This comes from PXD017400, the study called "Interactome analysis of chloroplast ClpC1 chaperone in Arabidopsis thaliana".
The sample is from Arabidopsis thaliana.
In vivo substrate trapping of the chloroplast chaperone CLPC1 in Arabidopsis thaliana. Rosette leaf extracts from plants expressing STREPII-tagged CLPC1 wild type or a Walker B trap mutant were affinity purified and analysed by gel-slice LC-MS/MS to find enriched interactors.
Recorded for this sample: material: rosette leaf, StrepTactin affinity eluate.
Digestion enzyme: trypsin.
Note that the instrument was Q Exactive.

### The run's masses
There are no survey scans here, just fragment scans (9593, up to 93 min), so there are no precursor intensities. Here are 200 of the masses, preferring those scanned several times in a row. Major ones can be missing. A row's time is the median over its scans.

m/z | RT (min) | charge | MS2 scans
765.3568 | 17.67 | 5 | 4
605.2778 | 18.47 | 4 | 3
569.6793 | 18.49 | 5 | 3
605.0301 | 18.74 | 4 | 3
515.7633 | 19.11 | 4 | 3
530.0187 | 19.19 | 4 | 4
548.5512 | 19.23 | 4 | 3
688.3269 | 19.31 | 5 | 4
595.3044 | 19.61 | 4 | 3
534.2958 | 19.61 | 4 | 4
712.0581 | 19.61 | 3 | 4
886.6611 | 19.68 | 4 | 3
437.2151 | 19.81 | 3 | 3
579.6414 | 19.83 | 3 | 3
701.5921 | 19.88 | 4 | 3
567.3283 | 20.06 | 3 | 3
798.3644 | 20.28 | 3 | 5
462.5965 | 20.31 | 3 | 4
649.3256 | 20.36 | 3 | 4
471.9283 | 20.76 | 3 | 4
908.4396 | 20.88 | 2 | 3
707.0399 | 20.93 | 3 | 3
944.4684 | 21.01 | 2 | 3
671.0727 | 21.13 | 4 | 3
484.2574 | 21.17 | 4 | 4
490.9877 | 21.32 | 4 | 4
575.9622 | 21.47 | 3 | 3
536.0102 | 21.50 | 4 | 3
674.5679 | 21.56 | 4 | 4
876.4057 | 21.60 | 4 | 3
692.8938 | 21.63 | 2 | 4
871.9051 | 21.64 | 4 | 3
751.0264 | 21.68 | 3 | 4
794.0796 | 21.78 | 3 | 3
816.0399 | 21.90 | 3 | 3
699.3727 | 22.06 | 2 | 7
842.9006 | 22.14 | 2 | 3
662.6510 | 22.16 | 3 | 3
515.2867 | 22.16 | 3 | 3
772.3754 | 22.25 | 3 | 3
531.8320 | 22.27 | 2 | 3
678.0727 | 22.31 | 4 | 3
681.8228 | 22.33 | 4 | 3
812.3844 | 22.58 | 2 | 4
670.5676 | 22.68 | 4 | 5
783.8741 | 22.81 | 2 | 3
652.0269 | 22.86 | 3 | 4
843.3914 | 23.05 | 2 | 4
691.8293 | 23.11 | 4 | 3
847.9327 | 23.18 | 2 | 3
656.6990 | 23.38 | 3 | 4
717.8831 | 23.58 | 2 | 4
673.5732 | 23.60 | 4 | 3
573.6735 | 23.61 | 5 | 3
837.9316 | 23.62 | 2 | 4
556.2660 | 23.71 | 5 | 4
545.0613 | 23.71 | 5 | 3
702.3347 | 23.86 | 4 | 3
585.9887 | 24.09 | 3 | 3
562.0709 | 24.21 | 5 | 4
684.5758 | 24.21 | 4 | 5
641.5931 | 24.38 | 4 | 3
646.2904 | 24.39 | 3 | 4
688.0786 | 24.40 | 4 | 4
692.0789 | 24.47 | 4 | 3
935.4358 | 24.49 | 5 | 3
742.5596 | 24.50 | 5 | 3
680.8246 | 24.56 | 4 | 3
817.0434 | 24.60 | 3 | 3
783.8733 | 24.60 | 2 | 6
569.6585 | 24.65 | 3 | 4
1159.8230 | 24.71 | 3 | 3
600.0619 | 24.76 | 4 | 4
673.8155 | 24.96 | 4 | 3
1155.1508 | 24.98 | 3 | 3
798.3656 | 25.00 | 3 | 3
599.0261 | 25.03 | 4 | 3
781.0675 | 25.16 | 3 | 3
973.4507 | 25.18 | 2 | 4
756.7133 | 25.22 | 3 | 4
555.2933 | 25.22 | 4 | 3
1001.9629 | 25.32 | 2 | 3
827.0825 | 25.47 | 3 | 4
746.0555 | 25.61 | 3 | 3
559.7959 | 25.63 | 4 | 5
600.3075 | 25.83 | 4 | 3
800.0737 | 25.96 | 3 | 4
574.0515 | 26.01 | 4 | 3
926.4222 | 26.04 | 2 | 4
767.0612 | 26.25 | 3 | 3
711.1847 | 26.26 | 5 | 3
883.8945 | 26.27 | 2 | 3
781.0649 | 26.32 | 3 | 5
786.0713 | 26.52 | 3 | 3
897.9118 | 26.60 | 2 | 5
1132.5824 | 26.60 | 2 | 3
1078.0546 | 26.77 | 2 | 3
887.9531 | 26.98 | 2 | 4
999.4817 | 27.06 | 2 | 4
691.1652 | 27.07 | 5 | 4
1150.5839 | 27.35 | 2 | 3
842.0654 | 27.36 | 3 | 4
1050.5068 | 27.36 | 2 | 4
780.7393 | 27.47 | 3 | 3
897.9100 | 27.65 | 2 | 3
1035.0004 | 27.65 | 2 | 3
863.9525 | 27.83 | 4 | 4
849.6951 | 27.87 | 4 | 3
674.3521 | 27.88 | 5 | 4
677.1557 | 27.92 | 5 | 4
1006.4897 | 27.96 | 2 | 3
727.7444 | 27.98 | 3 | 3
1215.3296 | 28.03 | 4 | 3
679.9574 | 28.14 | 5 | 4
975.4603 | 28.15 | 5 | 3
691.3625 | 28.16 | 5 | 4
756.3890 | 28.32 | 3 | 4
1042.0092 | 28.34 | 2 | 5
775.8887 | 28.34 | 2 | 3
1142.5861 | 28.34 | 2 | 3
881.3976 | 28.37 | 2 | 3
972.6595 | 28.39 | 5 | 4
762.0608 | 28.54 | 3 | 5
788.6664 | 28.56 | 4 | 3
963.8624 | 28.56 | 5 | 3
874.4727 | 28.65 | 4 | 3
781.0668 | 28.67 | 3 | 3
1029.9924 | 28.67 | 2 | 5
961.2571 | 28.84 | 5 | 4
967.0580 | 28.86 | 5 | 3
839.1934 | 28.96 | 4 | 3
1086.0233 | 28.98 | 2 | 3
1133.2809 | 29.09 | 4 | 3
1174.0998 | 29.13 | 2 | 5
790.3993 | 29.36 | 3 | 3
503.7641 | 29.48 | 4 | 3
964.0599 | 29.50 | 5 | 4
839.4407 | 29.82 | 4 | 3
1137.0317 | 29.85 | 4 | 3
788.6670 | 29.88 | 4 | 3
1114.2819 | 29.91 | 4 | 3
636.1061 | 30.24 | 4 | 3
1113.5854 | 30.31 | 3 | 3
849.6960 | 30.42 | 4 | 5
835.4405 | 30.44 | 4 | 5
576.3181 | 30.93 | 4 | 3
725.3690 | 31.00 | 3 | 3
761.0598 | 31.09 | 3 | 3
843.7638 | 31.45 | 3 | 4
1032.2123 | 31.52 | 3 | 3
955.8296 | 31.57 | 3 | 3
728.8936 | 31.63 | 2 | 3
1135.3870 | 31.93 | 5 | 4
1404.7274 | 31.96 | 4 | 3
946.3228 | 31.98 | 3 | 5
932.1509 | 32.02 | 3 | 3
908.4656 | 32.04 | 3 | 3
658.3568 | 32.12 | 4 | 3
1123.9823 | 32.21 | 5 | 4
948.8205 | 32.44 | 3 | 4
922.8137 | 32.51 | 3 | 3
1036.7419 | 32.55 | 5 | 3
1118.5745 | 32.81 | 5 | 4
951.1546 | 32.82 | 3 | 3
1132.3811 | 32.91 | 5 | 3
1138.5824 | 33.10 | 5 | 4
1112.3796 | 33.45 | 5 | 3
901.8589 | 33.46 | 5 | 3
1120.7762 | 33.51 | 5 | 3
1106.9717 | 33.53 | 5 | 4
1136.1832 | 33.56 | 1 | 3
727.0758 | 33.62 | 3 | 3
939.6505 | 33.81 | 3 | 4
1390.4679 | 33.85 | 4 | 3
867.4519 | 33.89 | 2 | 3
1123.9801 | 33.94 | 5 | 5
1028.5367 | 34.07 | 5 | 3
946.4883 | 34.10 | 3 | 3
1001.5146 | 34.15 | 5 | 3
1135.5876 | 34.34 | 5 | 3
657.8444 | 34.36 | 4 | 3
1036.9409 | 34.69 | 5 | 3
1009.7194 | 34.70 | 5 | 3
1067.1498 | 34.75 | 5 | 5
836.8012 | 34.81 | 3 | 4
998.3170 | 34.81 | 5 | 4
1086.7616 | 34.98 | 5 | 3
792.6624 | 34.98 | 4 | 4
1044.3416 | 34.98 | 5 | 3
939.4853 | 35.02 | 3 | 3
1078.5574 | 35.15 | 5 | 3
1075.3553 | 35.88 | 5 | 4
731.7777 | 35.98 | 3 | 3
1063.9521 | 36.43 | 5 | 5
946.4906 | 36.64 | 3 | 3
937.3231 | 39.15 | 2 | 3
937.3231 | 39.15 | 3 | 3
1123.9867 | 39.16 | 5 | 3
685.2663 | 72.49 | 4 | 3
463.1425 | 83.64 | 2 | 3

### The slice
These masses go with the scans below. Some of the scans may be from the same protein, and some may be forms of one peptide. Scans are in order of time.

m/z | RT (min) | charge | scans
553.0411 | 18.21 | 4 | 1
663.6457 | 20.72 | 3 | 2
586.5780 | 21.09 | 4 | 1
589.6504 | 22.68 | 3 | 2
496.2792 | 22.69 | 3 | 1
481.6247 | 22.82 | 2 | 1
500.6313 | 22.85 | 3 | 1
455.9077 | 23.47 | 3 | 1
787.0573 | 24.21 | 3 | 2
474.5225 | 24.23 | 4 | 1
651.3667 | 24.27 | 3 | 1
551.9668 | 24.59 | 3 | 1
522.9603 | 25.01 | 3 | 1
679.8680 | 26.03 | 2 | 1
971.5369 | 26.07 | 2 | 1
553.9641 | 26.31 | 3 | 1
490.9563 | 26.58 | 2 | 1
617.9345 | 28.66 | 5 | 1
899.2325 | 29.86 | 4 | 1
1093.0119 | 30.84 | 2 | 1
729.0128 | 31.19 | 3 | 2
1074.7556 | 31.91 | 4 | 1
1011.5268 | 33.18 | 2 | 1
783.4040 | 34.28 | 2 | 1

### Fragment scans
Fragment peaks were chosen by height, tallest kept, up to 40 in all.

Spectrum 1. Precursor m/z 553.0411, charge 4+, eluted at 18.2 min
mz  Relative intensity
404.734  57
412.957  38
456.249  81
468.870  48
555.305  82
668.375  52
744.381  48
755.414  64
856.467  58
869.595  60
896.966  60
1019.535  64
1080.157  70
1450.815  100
First choice: AHLPTSVNANGKYTSLVGHSR - 90%
From: chlorophyllase (AT9943_LOCUS1703, A0A7G2DRS7)
Peak assignments: y5+ at 555.305; y6+ at 668.375; y7+ at 755.414; y8+ at 856.467; b18-H2O++ at 896.966; y9+ at 1019.535

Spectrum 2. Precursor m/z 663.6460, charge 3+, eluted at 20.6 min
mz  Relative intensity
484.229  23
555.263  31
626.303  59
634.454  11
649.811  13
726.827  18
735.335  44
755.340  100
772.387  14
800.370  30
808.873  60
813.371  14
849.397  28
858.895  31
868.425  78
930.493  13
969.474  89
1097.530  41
First choice: C[Carbamidomethyl]IVFGNSNQTIEAAHDGR - 99%
From: 5-amino-6-(5-phospho-D-ribitylamino)uracil phosphatase, chloroplastic (PYRP2, Q9LDD5)
Peak assignments: y4+ at 484.229; y5+ at 555.263; y6+ at 626.303; y12++ at 649.811; y14-NH3++ at 726.827; y14++ at 735.335; y7+ at 755.340; y15-NH3++ at 800.370; y15++ at 808.873; b15-NH3++ at 813.371; y16-H2O++ at 849.397; y8+ at 868.425; y9+ at 969.474; y10+ at 1097.530

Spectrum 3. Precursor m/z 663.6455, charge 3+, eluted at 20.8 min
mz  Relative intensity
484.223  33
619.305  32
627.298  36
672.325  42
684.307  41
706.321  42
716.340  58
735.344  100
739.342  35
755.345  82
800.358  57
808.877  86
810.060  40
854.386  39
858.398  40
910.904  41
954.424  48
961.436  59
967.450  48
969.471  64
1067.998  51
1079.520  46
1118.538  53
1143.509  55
Same precursor as scan 2 and at about the same time. The peaks in common include scan 2's y4+, y7+, y9+, y14++ and y15++.
First choice: C[Carbamidomethyl]IVFGNSNQTIEAAHDGR - 90%
From: 5-amino-6-(5-phospho-D-ribitylamino)uracil phosphatase, chloroplastic (PYRP2, Q9LDD5)
Peak assignments: y4+ at 484.223; y14++ at 735.344; y7+ at 755.345; y15-NH3++ at 800.358; y15++ at 808.877; y16++ at 858.398; y9+ at 969.471; y10-H2O+ at 1079.520

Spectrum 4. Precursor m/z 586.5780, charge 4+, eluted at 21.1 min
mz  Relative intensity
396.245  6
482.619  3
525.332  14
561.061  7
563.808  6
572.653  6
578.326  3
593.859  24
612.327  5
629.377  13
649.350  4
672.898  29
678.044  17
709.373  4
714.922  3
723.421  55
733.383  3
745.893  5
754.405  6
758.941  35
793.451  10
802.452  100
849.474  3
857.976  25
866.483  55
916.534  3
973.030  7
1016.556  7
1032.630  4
First choice: TPISGGVQSATSAHGLPRPALAVR - 90%
From: hypothetical protein (AT9943_LOCUS3624, A0A7G2DZW6)
Peak assignments: y11+++ at 396.245; y14+++ at 482.619; y10++ at 525.332; y11++ at 593.859; b7+ at 612.327; y12++ at 629.377; y13++ at 672.898; y21+++ at 678.044; y14++ at 723.421; y15++ at 758.941; y16-H2O++ at 793.451; y16++ at 802.452; y17-NH3++ at 857.976; y17++ at 866.483; y20++ at 973.030; y21++ at 1016.556; y10-NH3+ at 1032.630

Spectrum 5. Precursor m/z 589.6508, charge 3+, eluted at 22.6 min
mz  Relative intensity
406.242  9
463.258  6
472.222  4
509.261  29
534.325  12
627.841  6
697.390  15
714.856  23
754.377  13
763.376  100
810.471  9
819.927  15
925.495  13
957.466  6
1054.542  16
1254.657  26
First choice: KLPC[Propionamide]SLEDLYKGTTK - 90%
From: At2g20550 (At2g20550, Q9SIL4)
Peak assignments: y8++ at 463.258; internal LPC[Propionamide]S at 472.222; y5+ at 534.325; y11++ at 627.841; y6+ at 697.390; y12++ at 714.856; y13-H2O++ at 754.377; y13++ at 763.376; y7+ at 810.471; y14++ at 819.927; y8+ at 925.495; b8+ at 957.466; y9+ at 1054.542; y11+ at 1254.657

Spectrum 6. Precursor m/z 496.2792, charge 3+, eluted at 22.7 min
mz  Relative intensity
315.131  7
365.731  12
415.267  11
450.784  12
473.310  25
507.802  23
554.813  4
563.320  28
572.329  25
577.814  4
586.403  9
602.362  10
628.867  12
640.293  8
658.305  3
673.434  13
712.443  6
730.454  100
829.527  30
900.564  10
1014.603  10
First choice: ETLENAVGSIGIRK - 99%
From: 5-amino-6-(5-phospho-D-ribitylamino)uracil phosphatase, chloroplastic (PYRP2, Q9LDD5)
Peak assignments: internal ENA at 315.131; y7++ at 365.731; y8++ at 415.267; y9++ at 450.784; y4+ at 473.310; y10++ at 507.802; y11-H2O++ at 563.320; y11++ at 572.329; y5+ at 586.403; y12++ at 628.867; b6-H2O+ at 640.293; b6+ at 658.305; y6+ at 673.434; y7-H2O+ at 712.443; y7+ at 730.454; y8+ at 829.527; y9+ at 900.564; y10+ at 1014.603

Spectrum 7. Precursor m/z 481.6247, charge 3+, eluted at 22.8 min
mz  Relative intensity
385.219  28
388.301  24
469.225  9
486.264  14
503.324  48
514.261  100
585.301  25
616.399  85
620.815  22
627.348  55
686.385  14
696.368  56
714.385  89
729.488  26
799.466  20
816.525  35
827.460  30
First choice: RLDELSIIDLKK - 99%
From: 5-amino-6-(5-phospho-D-ribitylamino)uracil phosphatase, chloroplastic (PYRP2, Q9LDD5)
Peak assignments: b3+ at 385.219; y4+ at 503.324; b4+ at 514.261; y5+ at 616.399; b5+ at 627.348; a6+ at 686.385; b6-H2O+ at 696.368; b6+ at 714.385; y6+ at 729.488; a7+ at 799.466; y7+ at 816.525; b7+ at 827.460

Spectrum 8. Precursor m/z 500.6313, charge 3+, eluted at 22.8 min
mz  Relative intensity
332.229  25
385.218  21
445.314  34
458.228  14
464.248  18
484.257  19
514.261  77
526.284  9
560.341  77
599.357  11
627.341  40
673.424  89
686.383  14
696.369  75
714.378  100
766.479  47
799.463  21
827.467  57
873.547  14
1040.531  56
Against scan 7, this peptide measures about 57.02 Da heavier. Shared peaks include scan 7's b3+, b4+, b5+, b6+ and b7+. Moved by the same mass: that scan's y4+ to 560.341, y5+ to 673.424, y7+ to 873.547.
First choice: RLDELSIIDLK[Carbamidomethyl]K - 70%; alternatively RLDELSIIDLKK[Carbamidomethyl] - 5%
From: 5-amino-6-(5-phospho-D-ribitylamino)uracil phosphatase, chloroplastic (PYRP2, Q9LDD5), if the peptide is right
Peak assignments under the best match: y2+ at 332.229; b3+ at 385.218; y3+ at 445.314; b4+ at 514.261; y4+ at 560.341; b5+ at 627.341; y5+ at 673.424; a6+ at 686.383; b6-H2O+ at 696.369; b6+ at 714.378; a7+ at 799.463; b7+ at 827.467; y7+ at 873.547

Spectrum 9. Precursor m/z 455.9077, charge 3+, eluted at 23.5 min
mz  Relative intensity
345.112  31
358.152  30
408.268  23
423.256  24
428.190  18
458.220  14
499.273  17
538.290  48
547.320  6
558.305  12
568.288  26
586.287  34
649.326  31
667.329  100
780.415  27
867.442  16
First choice: KLPC[Carbamidomethyl]SLEDLYK - 99%
From: At2g20550 (At2g20550, Q9SIL4)
Peak assignments: y3+ at 423.256; b4+ at 499.273; y4+ at 538.290; b5-H2O+ at 568.288; y5-H2O+ at 649.326; y5+ at 667.329; y6+ at 780.415; y7+ at 867.442

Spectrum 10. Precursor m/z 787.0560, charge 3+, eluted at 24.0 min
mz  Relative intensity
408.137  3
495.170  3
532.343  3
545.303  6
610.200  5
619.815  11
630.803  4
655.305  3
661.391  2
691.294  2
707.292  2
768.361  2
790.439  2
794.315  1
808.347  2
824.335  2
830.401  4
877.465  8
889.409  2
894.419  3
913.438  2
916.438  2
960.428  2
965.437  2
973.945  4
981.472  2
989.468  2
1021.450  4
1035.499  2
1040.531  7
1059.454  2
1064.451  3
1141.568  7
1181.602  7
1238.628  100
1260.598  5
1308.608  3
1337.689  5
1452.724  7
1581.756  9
First choice: VVTIDSYEDVPTYSEESLK[Carbamidomethyl]K - 65%; alternatively VVTIDSYEDVPTYSEESLKK[Carbamidomethyl] - 5%
From: Cysteine proteinase RD21A (RD21A, P43297), if the peptide is right
Peak assignments under the best match: internal DSYE at 495.170; y4+ at 532.343; y10++ at 619.815; y5+ at 661.391; internal PTYSEE at 707.292; y6+ at 790.439; y7+ at 877.465; y15++ at 916.438; y16-NH3++ at 965.437; y16++ at 973.945; y8+ at 1040.531; y9+ at 1141.568; y10+ at 1238.628; y11+ at 1337.689; y12+ at 1452.724; y13+ at 1581.756

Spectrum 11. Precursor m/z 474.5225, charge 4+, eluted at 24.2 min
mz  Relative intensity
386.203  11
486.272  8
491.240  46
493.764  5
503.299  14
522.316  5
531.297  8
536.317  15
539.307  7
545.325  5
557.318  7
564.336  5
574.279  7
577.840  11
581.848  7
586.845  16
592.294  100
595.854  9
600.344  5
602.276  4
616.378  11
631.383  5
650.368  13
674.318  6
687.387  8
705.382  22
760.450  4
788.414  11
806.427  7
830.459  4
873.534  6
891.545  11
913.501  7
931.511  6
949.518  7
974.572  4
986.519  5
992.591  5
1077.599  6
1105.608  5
First choice: IKFNIKFPTTLTSEQK - 90%
From: At2g20550 (At2g20550, Q9SIL4)
Peak assignments: y3-H2O+ at 386.203; b4-NH3+ at 486.272; y4+ at 491.240; y9-H2O++ at 493.764; b4+ at 503.299; b9-H2O++ at 536.317; b9++ at 545.325; y5-H2O+ at 574.279; b10-H2O++ at 586.845; y5+ at 592.294; b10++ at 595.854; b5+ at 616.378; y6+ at 705.382; y7-H2O+ at 788.414; y7+ at 806.427; b7-H2O+ at 873.534; b7+ at 891.545; y9-H2O+ at 986.519

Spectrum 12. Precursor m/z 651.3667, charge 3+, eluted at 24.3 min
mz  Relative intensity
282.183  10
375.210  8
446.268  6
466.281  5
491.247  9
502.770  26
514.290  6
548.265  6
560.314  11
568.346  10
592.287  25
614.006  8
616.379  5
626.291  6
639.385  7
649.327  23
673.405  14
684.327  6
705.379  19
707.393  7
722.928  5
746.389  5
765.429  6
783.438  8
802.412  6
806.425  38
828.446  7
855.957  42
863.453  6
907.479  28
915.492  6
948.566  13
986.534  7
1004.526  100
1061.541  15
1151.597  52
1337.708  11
First choice: [Carbamidomethyl]-IKFNIKFPTTLTSEQK - 25%; alternatively IK[Carbamidomethyl]FNIKFPTTLTSEQK - 20%; alternatively IKFNIK[Carbamidomethyl]FPTTLTSEQK - 15%
From: At2g20550 (At2g20550, Q9SIL4), if the peptide is right
Peak assignments under the best match: b2-NH3+ at 282.183; b7-NH3++ at 466.281; y4+ at 491.247; y9++ at 502.770; internal PTTLT at 514.290; b4+ at 560.314; y5+ at 592.287; b5+ at 673.405; y6+ at 705.379; y7+ at 806.425; y8+ at 907.479; b7+ at 948.566; y9+ at 1004.526; y10+ at 1151.597

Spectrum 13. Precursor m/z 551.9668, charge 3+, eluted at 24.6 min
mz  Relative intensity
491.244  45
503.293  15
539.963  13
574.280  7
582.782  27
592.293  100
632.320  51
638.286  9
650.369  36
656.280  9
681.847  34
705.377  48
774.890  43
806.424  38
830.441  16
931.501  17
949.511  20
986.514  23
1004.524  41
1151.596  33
Compared with scan 11, the neutral mass is about 241.18 Da lighter. The peaks in common include that scan's y4+, y5+, y6+ and y7+. Shifted by that mass: that scan's b7+ to 650.369 (b5+ here).
First choice: FNIKFPTTLTSEQK - 90%
From: At2g20550 (At2g20550, Q9SIL4)
Peak assignments: y4+ at 491.244; b4+ at 503.293; y5-H2O+ at 574.280; y5+ at 592.293; b5+ at 650.369; b12-NH3++ at 681.847; y6+ at 705.377; y7+ at 806.424; b8-H2O+ at 931.501; b8+ at 949.511; y9-H2O+ at 986.514; y9+ at 1004.524; y10+ at 1151.596

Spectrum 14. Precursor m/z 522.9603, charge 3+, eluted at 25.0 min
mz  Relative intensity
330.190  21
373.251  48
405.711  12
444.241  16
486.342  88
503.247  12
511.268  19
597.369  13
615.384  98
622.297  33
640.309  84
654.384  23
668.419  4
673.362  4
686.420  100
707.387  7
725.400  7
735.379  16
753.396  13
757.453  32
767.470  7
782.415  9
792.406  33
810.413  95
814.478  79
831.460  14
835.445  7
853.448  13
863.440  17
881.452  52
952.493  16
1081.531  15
First choice: HPIYELGAAELVVR - 99%
From: 5-amino-6-(5-phospho-D-ribitylamino)uracil phosphatase, chloroplastic (PYRP2, Q9LDD5)
Peak assignments: b3-H2O+ at 330.190; y3+ at 373.251; b7++ at 405.711; y4+ at 486.342; internal PIYE at 503.247; b4+ at 511.268; y5-H2O+ at 597.369; y5+ at 615.384; b5-H2O+ at 622.297; b5+ at 640.309; y6+ at 686.420; a6+ at 725.400; b6-H2O+ at 735.379; b6+ at 753.396; y7+ at 757.453; a7+ at 782.415; b7-H2O+ at 792.406; b7+ at 810.413; y8+ at 814.478; b8-H2O+ at 863.440; b8+ at 881.452; b9+ at 952.493; b10+ at 1081.531

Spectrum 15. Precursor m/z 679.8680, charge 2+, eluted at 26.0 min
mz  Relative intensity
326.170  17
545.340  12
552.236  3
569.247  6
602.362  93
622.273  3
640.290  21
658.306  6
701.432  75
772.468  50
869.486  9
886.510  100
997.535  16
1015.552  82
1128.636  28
Relative to scan 6, the neutral mass is about 128.09 Da lighter. The peaks in common include scan 6's b6+. Shifted by that mass: that scan's y6+ to 545.340 (y5+ here), y7+ to 602.362 (y6+ here), y8+ to 701.432 (y7+ here), y9+ to 772.468 (y8+ here), y10+ to 886.510 (y9+ here).
First choice: ETLENAVGSIGIR - 99%
From: 5-amino-6-(5-phospho-D-ribitylamino)uracil phosphatase, chloroplastic (PYRP2, Q9LDD5)
Peak assignments: b3-H2O+ at 326.170; y5+ at 545.340; y6+ at 602.362; b6-H2O+ at 640.290; b6+ at 658.306; y7+ at 701.432; y8+ at 772.468; y9-NH3+ at 869.486; y9+ at 886.510; y10-H2O+ at 997.535; y10+ at 1015.552; y11+ at 1128.636

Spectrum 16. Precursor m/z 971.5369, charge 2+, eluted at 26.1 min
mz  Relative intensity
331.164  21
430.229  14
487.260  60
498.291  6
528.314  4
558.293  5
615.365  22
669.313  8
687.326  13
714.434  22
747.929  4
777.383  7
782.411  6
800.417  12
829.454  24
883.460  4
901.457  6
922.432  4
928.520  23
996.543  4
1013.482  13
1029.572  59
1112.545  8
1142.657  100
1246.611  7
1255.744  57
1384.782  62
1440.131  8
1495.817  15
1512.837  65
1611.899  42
First choice: TTQVQEILTVDVKPGWK - 99%
From: At2g20550 (At2g20550, Q9SIL4)
Peak assignments: b3+ at 331.164; b4+ at 430.229; y4+ at 487.260; b5+ at 558.293; y5+ at 615.365; b6-H2O+ at 669.313; b6+ at 687.326; y6+ at 714.434; y13-H2O++ at 747.929; b7-H2O+ at 782.411; b7+ at 800.417; y7+ at 829.454; y8+ at 928.520; b9-H2O+ at 996.543; y9+ at 1029.572; y10+ at 1142.657; y11+ at 1255.744; y12+ at 1384.782; y13-NH3+ at 1495.817; y13+ at 1512.837; y14+ at 1611.899

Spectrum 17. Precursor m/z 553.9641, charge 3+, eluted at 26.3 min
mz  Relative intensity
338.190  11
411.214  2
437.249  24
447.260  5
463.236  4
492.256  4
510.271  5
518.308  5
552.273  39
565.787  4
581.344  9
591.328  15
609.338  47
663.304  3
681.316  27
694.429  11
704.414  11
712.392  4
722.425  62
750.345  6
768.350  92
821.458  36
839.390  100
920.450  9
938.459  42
First choice: KFFSVIVASEDVYR - 99%
From: 5-amino-6-(5-phospho-D-ribitylamino)uracil phosphatase, chloroplastic (PYRP2, Q9LDD5)
Peak assignments: y3+ at 437.249; internal FSVI at 447.260; b4-H2O+ at 492.256; b4+ at 510.271; y4+ at 552.273; a5+ at 581.344; b5-H2O+ at 591.328; b5+ at 609.338; y5-H2O+ at 663.304; y5+ at 681.316; a6+ at 694.429; b6-H2O+ at 704.414; b6+ at 722.425; y6-H2O+ at 750.345; y6+ at 768.350; y7+ at 839.390; y8-H2O+ at 920.450; y8+ at 938.459

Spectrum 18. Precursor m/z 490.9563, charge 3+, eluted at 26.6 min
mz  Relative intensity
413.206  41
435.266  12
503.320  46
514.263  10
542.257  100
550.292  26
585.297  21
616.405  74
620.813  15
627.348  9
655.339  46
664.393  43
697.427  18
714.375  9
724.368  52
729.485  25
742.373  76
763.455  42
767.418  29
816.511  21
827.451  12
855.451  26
Relative to scan 7, the neutral mass is about 27.99 Da heavier. The peaks in common include that scan's y4+, y5+, y6+ and y7+. Moved by the same mass: that scan's b3+ to 413.206, b4+ to 542.257, b5+ to 655.339, b6+ to 742.373, b7+ to 855.451.
First choice: [Formyl]-RLDELSIIDLKK - 85%
From: 5-amino-6-(5-phospho-D-ribitylamino)uracil phosphatase, chloroplastic (PYRP2, Q9LDD5)
Peak assignments: b3+ at 413.206; y4+ at 503.320; a4+ at 514.263; b4+ at 542.257; y5+ at 616.405; a5+ at 627.348; b5+ at 655.339; a6+ at 714.375; b6-H2O+ at 724.368; y6+ at 729.485; b6+ at 742.373; y7+ at 816.511; b7+ at 855.451

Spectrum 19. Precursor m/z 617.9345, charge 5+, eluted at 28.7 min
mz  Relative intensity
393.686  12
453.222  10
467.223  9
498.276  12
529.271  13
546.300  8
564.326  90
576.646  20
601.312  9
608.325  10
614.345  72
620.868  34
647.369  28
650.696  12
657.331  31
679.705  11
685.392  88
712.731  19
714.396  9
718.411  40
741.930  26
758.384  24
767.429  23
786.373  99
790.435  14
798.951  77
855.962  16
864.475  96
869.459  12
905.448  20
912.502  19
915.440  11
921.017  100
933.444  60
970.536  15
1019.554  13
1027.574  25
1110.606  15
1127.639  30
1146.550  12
First choice: LRDGSQEFVNVLMNNKIPMALVSTRPR - 90%
From: 5-amino-6-(5-phospho-D-ribitylamino)uracil phosphatase, chloroplastic (PYRP2, Q9LDD5)
Peak assignments: b7++ at 393.686; b8++ at 467.223; b5+ at 529.271; y10++ at 564.326; y15+++ at 576.646; y16+++ at 614.345; y11++ at 620.868; y17+++ at 647.369; b6+ at 657.331; y18+++ at 685.392; y19+++ at 718.411; y13++ at 741.930; a7+ at 758.384; y20+++ at 767.429; b7+ at 786.373; y14-NH3++ at 790.435; y14++ at 798.951; y15-NH3++ at 855.962; y15++ at 864.475; a8+ at 905.448; y16-NH3++ at 912.502; b8-H2O+ at 915.440; y16++ at 921.017; b8+ at 933.444; y17++ at 970.536; y18++ at 1027.574; y10-NH3+ at 1110.606; y10+ at 1127.639; b10+ at 1146.550

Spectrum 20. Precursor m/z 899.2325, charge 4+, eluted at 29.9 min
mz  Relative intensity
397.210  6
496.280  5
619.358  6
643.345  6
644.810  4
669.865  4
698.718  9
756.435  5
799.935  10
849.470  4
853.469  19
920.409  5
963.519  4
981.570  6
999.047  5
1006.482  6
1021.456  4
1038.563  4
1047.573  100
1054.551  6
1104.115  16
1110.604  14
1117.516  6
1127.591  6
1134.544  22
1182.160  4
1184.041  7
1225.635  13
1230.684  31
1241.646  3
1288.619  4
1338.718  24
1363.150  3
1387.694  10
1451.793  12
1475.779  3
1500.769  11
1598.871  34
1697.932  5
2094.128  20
First choice: ITFSEKGNEQPGVIPADLVFIIDEKPHPVFTR - 99%
From: At2g20550 (At2g20550, Q9SIL4)
Peak assignments: internal IPAD at 397.210; internal PADLV at 496.280; y5+ at 619.358; internal PADLVF at 643.345; b12++ at 644.810; y11++ at 669.865; y18+++ at 698.718; y13++ at 799.935; y14++ at 849.470; y7+ at 853.469; y16++ at 963.519; y8+ at 981.570; y17++ at 999.047; b9+ at 1006.482; y18-H2O++ at 1038.563; y18++ at 1047.573; y19++ at 1104.115; y9+ at 1110.604; b10-NH3+ at 1117.516; b10+ at 1134.544; y21++ at 1182.160; y10+ at 1225.635; y22++ at 1230.684; b12+ at 1288.619; y11+ at 1338.718; b13+ at 1387.694; y12+ at 1451.793; b14+ at 1500.769; y13+ at 1598.871; y14+ at 1697.932; y18+ at 2094.128

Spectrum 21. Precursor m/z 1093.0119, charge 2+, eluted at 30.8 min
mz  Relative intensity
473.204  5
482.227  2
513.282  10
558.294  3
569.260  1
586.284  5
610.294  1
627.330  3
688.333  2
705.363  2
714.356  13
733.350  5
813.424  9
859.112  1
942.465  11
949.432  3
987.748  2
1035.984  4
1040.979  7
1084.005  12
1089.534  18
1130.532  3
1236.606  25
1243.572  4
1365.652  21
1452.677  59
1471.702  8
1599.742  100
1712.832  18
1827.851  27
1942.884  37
First choice: NKDDIFSEFFEVSNPSGPR - 99%
From: At2g20550 (At2g20550, Q9SIL4)
Peak assignments: b4+ at 473.204; y5+ at 513.282; b5-NH3+ at 569.260; b5+ at 586.284; y6-NH3+ at 610.294; y6+ at 627.330; a6+ at 705.363; y7+ at 714.356; b6+ at 733.350; y8+ at 813.424; y9+ at 942.465; b8+ at 949.432; y18++ at 1035.984; parent-H2O++ at 1084.005; y10+ at 1089.534; y11+ at 1236.606; b10+ at 1243.572; y12+ at 1365.652; y13+ at 1452.677; b12+ at 1471.702; y14+ at 1599.742; y15+ at 1712.832; y16+ at 1827.851; y17+ at 1942.884

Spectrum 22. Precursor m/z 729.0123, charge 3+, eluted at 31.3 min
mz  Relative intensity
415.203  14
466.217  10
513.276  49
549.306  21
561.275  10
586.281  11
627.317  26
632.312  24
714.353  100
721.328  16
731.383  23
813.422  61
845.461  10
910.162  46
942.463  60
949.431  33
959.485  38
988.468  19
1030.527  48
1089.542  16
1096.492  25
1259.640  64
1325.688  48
The same neutral mass as scan 21, at another charge. The peaks in common include scan 21's b5+, b8+, y5+, y6+, y7+, y8+, y9+ and y10+.
First choice: NKDDIFSEFFEVSNPSGPR - 90%
From: At2g20550 (At2g20550, Q9SIL4)
Peak assignments: b8-H2O++ at 466.217; y5+ at 513.276; b5+ at 586.281; y6+ at 627.317; y7+ at 714.353; y8+ at 813.422; y9+ at 942.463; b8+ at 949.431; y10+ at 1089.542; b9+ at 1096.492
Another precursor seems to contribute: VVDLADIVANNWK, charge 2, m/z 728.89; its peaks: y4+ at 561.275; y5+ at 632.312; y6+ at 731.383; y9+ at 1030.527

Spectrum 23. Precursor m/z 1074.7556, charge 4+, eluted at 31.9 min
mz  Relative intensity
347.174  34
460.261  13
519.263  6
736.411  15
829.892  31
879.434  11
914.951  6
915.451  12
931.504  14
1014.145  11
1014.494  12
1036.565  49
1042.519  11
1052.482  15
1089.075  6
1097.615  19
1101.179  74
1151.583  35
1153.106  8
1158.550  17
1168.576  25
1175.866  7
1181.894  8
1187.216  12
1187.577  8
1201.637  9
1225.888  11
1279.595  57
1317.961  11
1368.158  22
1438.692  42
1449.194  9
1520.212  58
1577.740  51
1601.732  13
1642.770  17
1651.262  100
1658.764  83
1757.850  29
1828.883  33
First choice: AFQLYDSGIFDGSC[Carbamidomethyl]GTQLDHGVVAVGYGTEN[Deamidated]GKDYWIVR - 90%
From: Cysteine proteinase RD21A (RD21A, P43297)
Peak assignments: b3+ at 347.174; b4+ at 460.261; y5+ at 736.411; y14++ at 829.892; y15++ at 879.434; y16++ at 914.951; y16++ M+1 at 915.451; y8+ at 1036.565; y19++ at 1042.519; y30+++ at 1101.179; y9+ at 1151.583; y21++ at 1168.576; y35+++ at 1279.595; y25++ at 1368.158; y12+ at 1438.692; y28++ at 1520.212; y29++ at 1577.740; y13+ at 1601.732; y30-NH3++ at 1642.770; y30++ at 1651.262; y14+ at 1658.764; y15+ at 1757.850; y16+ at 1828.883

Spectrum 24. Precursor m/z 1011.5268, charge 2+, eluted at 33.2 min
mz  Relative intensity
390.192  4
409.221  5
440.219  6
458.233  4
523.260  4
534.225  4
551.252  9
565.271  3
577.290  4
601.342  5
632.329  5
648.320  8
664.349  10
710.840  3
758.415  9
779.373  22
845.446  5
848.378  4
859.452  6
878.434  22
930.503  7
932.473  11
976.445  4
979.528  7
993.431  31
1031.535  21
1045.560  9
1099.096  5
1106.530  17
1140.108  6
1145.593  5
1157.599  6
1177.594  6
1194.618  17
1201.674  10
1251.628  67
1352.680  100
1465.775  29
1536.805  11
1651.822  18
First choice: VSLADALTGYTANIATLDGR - 99%
From: a variant or close relative of At2g20550 (At2g20550, Q9SIL4)
Peak assignments: y6+ at 632.329; y8+ at 859.452; y9+ at 930.503; y10+ at 1031.535; b12-H2O+ at 1145.593; y11-NH3+ at 1177.594; y11+ at 1194.618; y12+ at 1251.628; y13+ at 1352.680; y14+ at 1465.775; y15+ at 1536.805; y16+ at 1651.822

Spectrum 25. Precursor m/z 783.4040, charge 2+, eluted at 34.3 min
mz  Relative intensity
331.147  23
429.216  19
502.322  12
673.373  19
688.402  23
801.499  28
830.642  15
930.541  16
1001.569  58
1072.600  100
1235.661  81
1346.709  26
First choice: MAQYAAELWELLK - 99%
From: Ferredoxin--NADP reductase, leaf isozyme 2, chloroplastic (LFNR2, Q8W493)
Peak assignments: b3+ at 331.147; internal ELW at 429.216; y4+ at 502.322; y11-H2O++ at 673.373; y5+ at 688.402; y6+ at 801.499; y7+ at 930.541; y8+ at 1001.569; y9+ at 1072.600; y10+ at 1235.661; y11-NH3+ at 1346.709

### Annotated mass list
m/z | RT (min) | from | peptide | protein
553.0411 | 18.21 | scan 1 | AHLPTSVNANGKYTSLVGHSR | chlorophyllase (A0A7G2DRS7)
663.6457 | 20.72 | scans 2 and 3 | C[Carbamidomethyl]IVFGNSNQTIEAAHDGR | PYRP2
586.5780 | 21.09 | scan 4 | TPISGGVQSATSAHGLPRPALAVR | hypothetical protein (A0A7G2DZW6)
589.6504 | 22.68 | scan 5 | KLPC[Propionamide]SLEDLYKGTTK | At2g20550 (Q9SIL4)
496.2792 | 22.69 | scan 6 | ETLENAVGSIGIRK | PYRP2
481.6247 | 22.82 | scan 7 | RLDELSIIDLKK | PYRP2
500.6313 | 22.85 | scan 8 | RLDELSIIDLK[Carbamidomethyl]K (uncertain) | PYRP2, if the peptide is right
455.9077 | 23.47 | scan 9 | KLPC[Carbamidomethyl]SLEDLYK | At2g20550 (Q9SIL4)
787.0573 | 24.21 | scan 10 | VVTIDSYEDVPTYSEESLK[Carbamidomethyl]K (uncertain) | RD21A, if the peptide is right
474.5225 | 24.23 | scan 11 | IKFNIKFPTTLTSEQK | At2g20550 (Q9SIL4)
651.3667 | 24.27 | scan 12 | [Carbamidomethyl]-IKFNIKFPTTLTSEQK (only a guess) | At2g20550 (Q9SIL4), if the peptide is right
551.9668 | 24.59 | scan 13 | FNIKFPTTLTSEQK | At2g20550 (Q9SIL4)
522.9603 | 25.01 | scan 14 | HPIYELGAAELVVR | PYRP2
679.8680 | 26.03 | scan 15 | ETLENAVGSIGIR | PYRP2
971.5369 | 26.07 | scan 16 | TTQVQEILTVDVKPGWK | At2g20550 (Q9SIL4)
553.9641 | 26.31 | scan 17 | KFFSVIVASEDVYR | PYRP2
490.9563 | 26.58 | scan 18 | [Formyl]-RLDELSIIDLKK | PYRP2
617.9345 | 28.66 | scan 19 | LRDGSQEFVNVLMNNKIPMALVSTRPR | PYRP2
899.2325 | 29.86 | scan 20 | ITFSEKGNEQPGVIPADLVFIIDEKPHPVFTR | At2g20550 (Q9SIL4)
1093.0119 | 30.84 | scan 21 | NKDDIFSEFFEVSNPSGPR | At2g20550 (Q9SIL4)
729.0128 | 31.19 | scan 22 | NKDDIFSEFFEVSNPSGPR | At2g20550 (Q9SIL4)
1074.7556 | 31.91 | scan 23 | AFQLYDSGIFDGSC[Carbamidomethyl]GTQLDHGVVAVGYGTEN[Deamidated]GKDYWIVR | RD21A
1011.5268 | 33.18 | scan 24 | VSLADALTGYTANIATLDGR | a variant or close relative of At2g20550 (Q9SIL4)
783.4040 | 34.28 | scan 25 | MAQYAAELWELLK | LFNR2

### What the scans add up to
- Scans 2, 3, 6, 7, 14, 15, 17, 18 and 19: 7 peptides of 5-amino-6-(5-phospho-D-ribitylamino)uracil phosphatase, chloroplastic (PYRP2, Q9LDD5). These scans cover residues 213-266, 288-305 and 315-340 of its 373 residues. Scan 8 may belong here too.
- Scans 5, 9, 11, 13, 16, 20, 21, 22 and 24: 8 peptides of At2g20550 (At2g20550, Q9SIL4) or of its close relatives. Scan 12 may belong here too.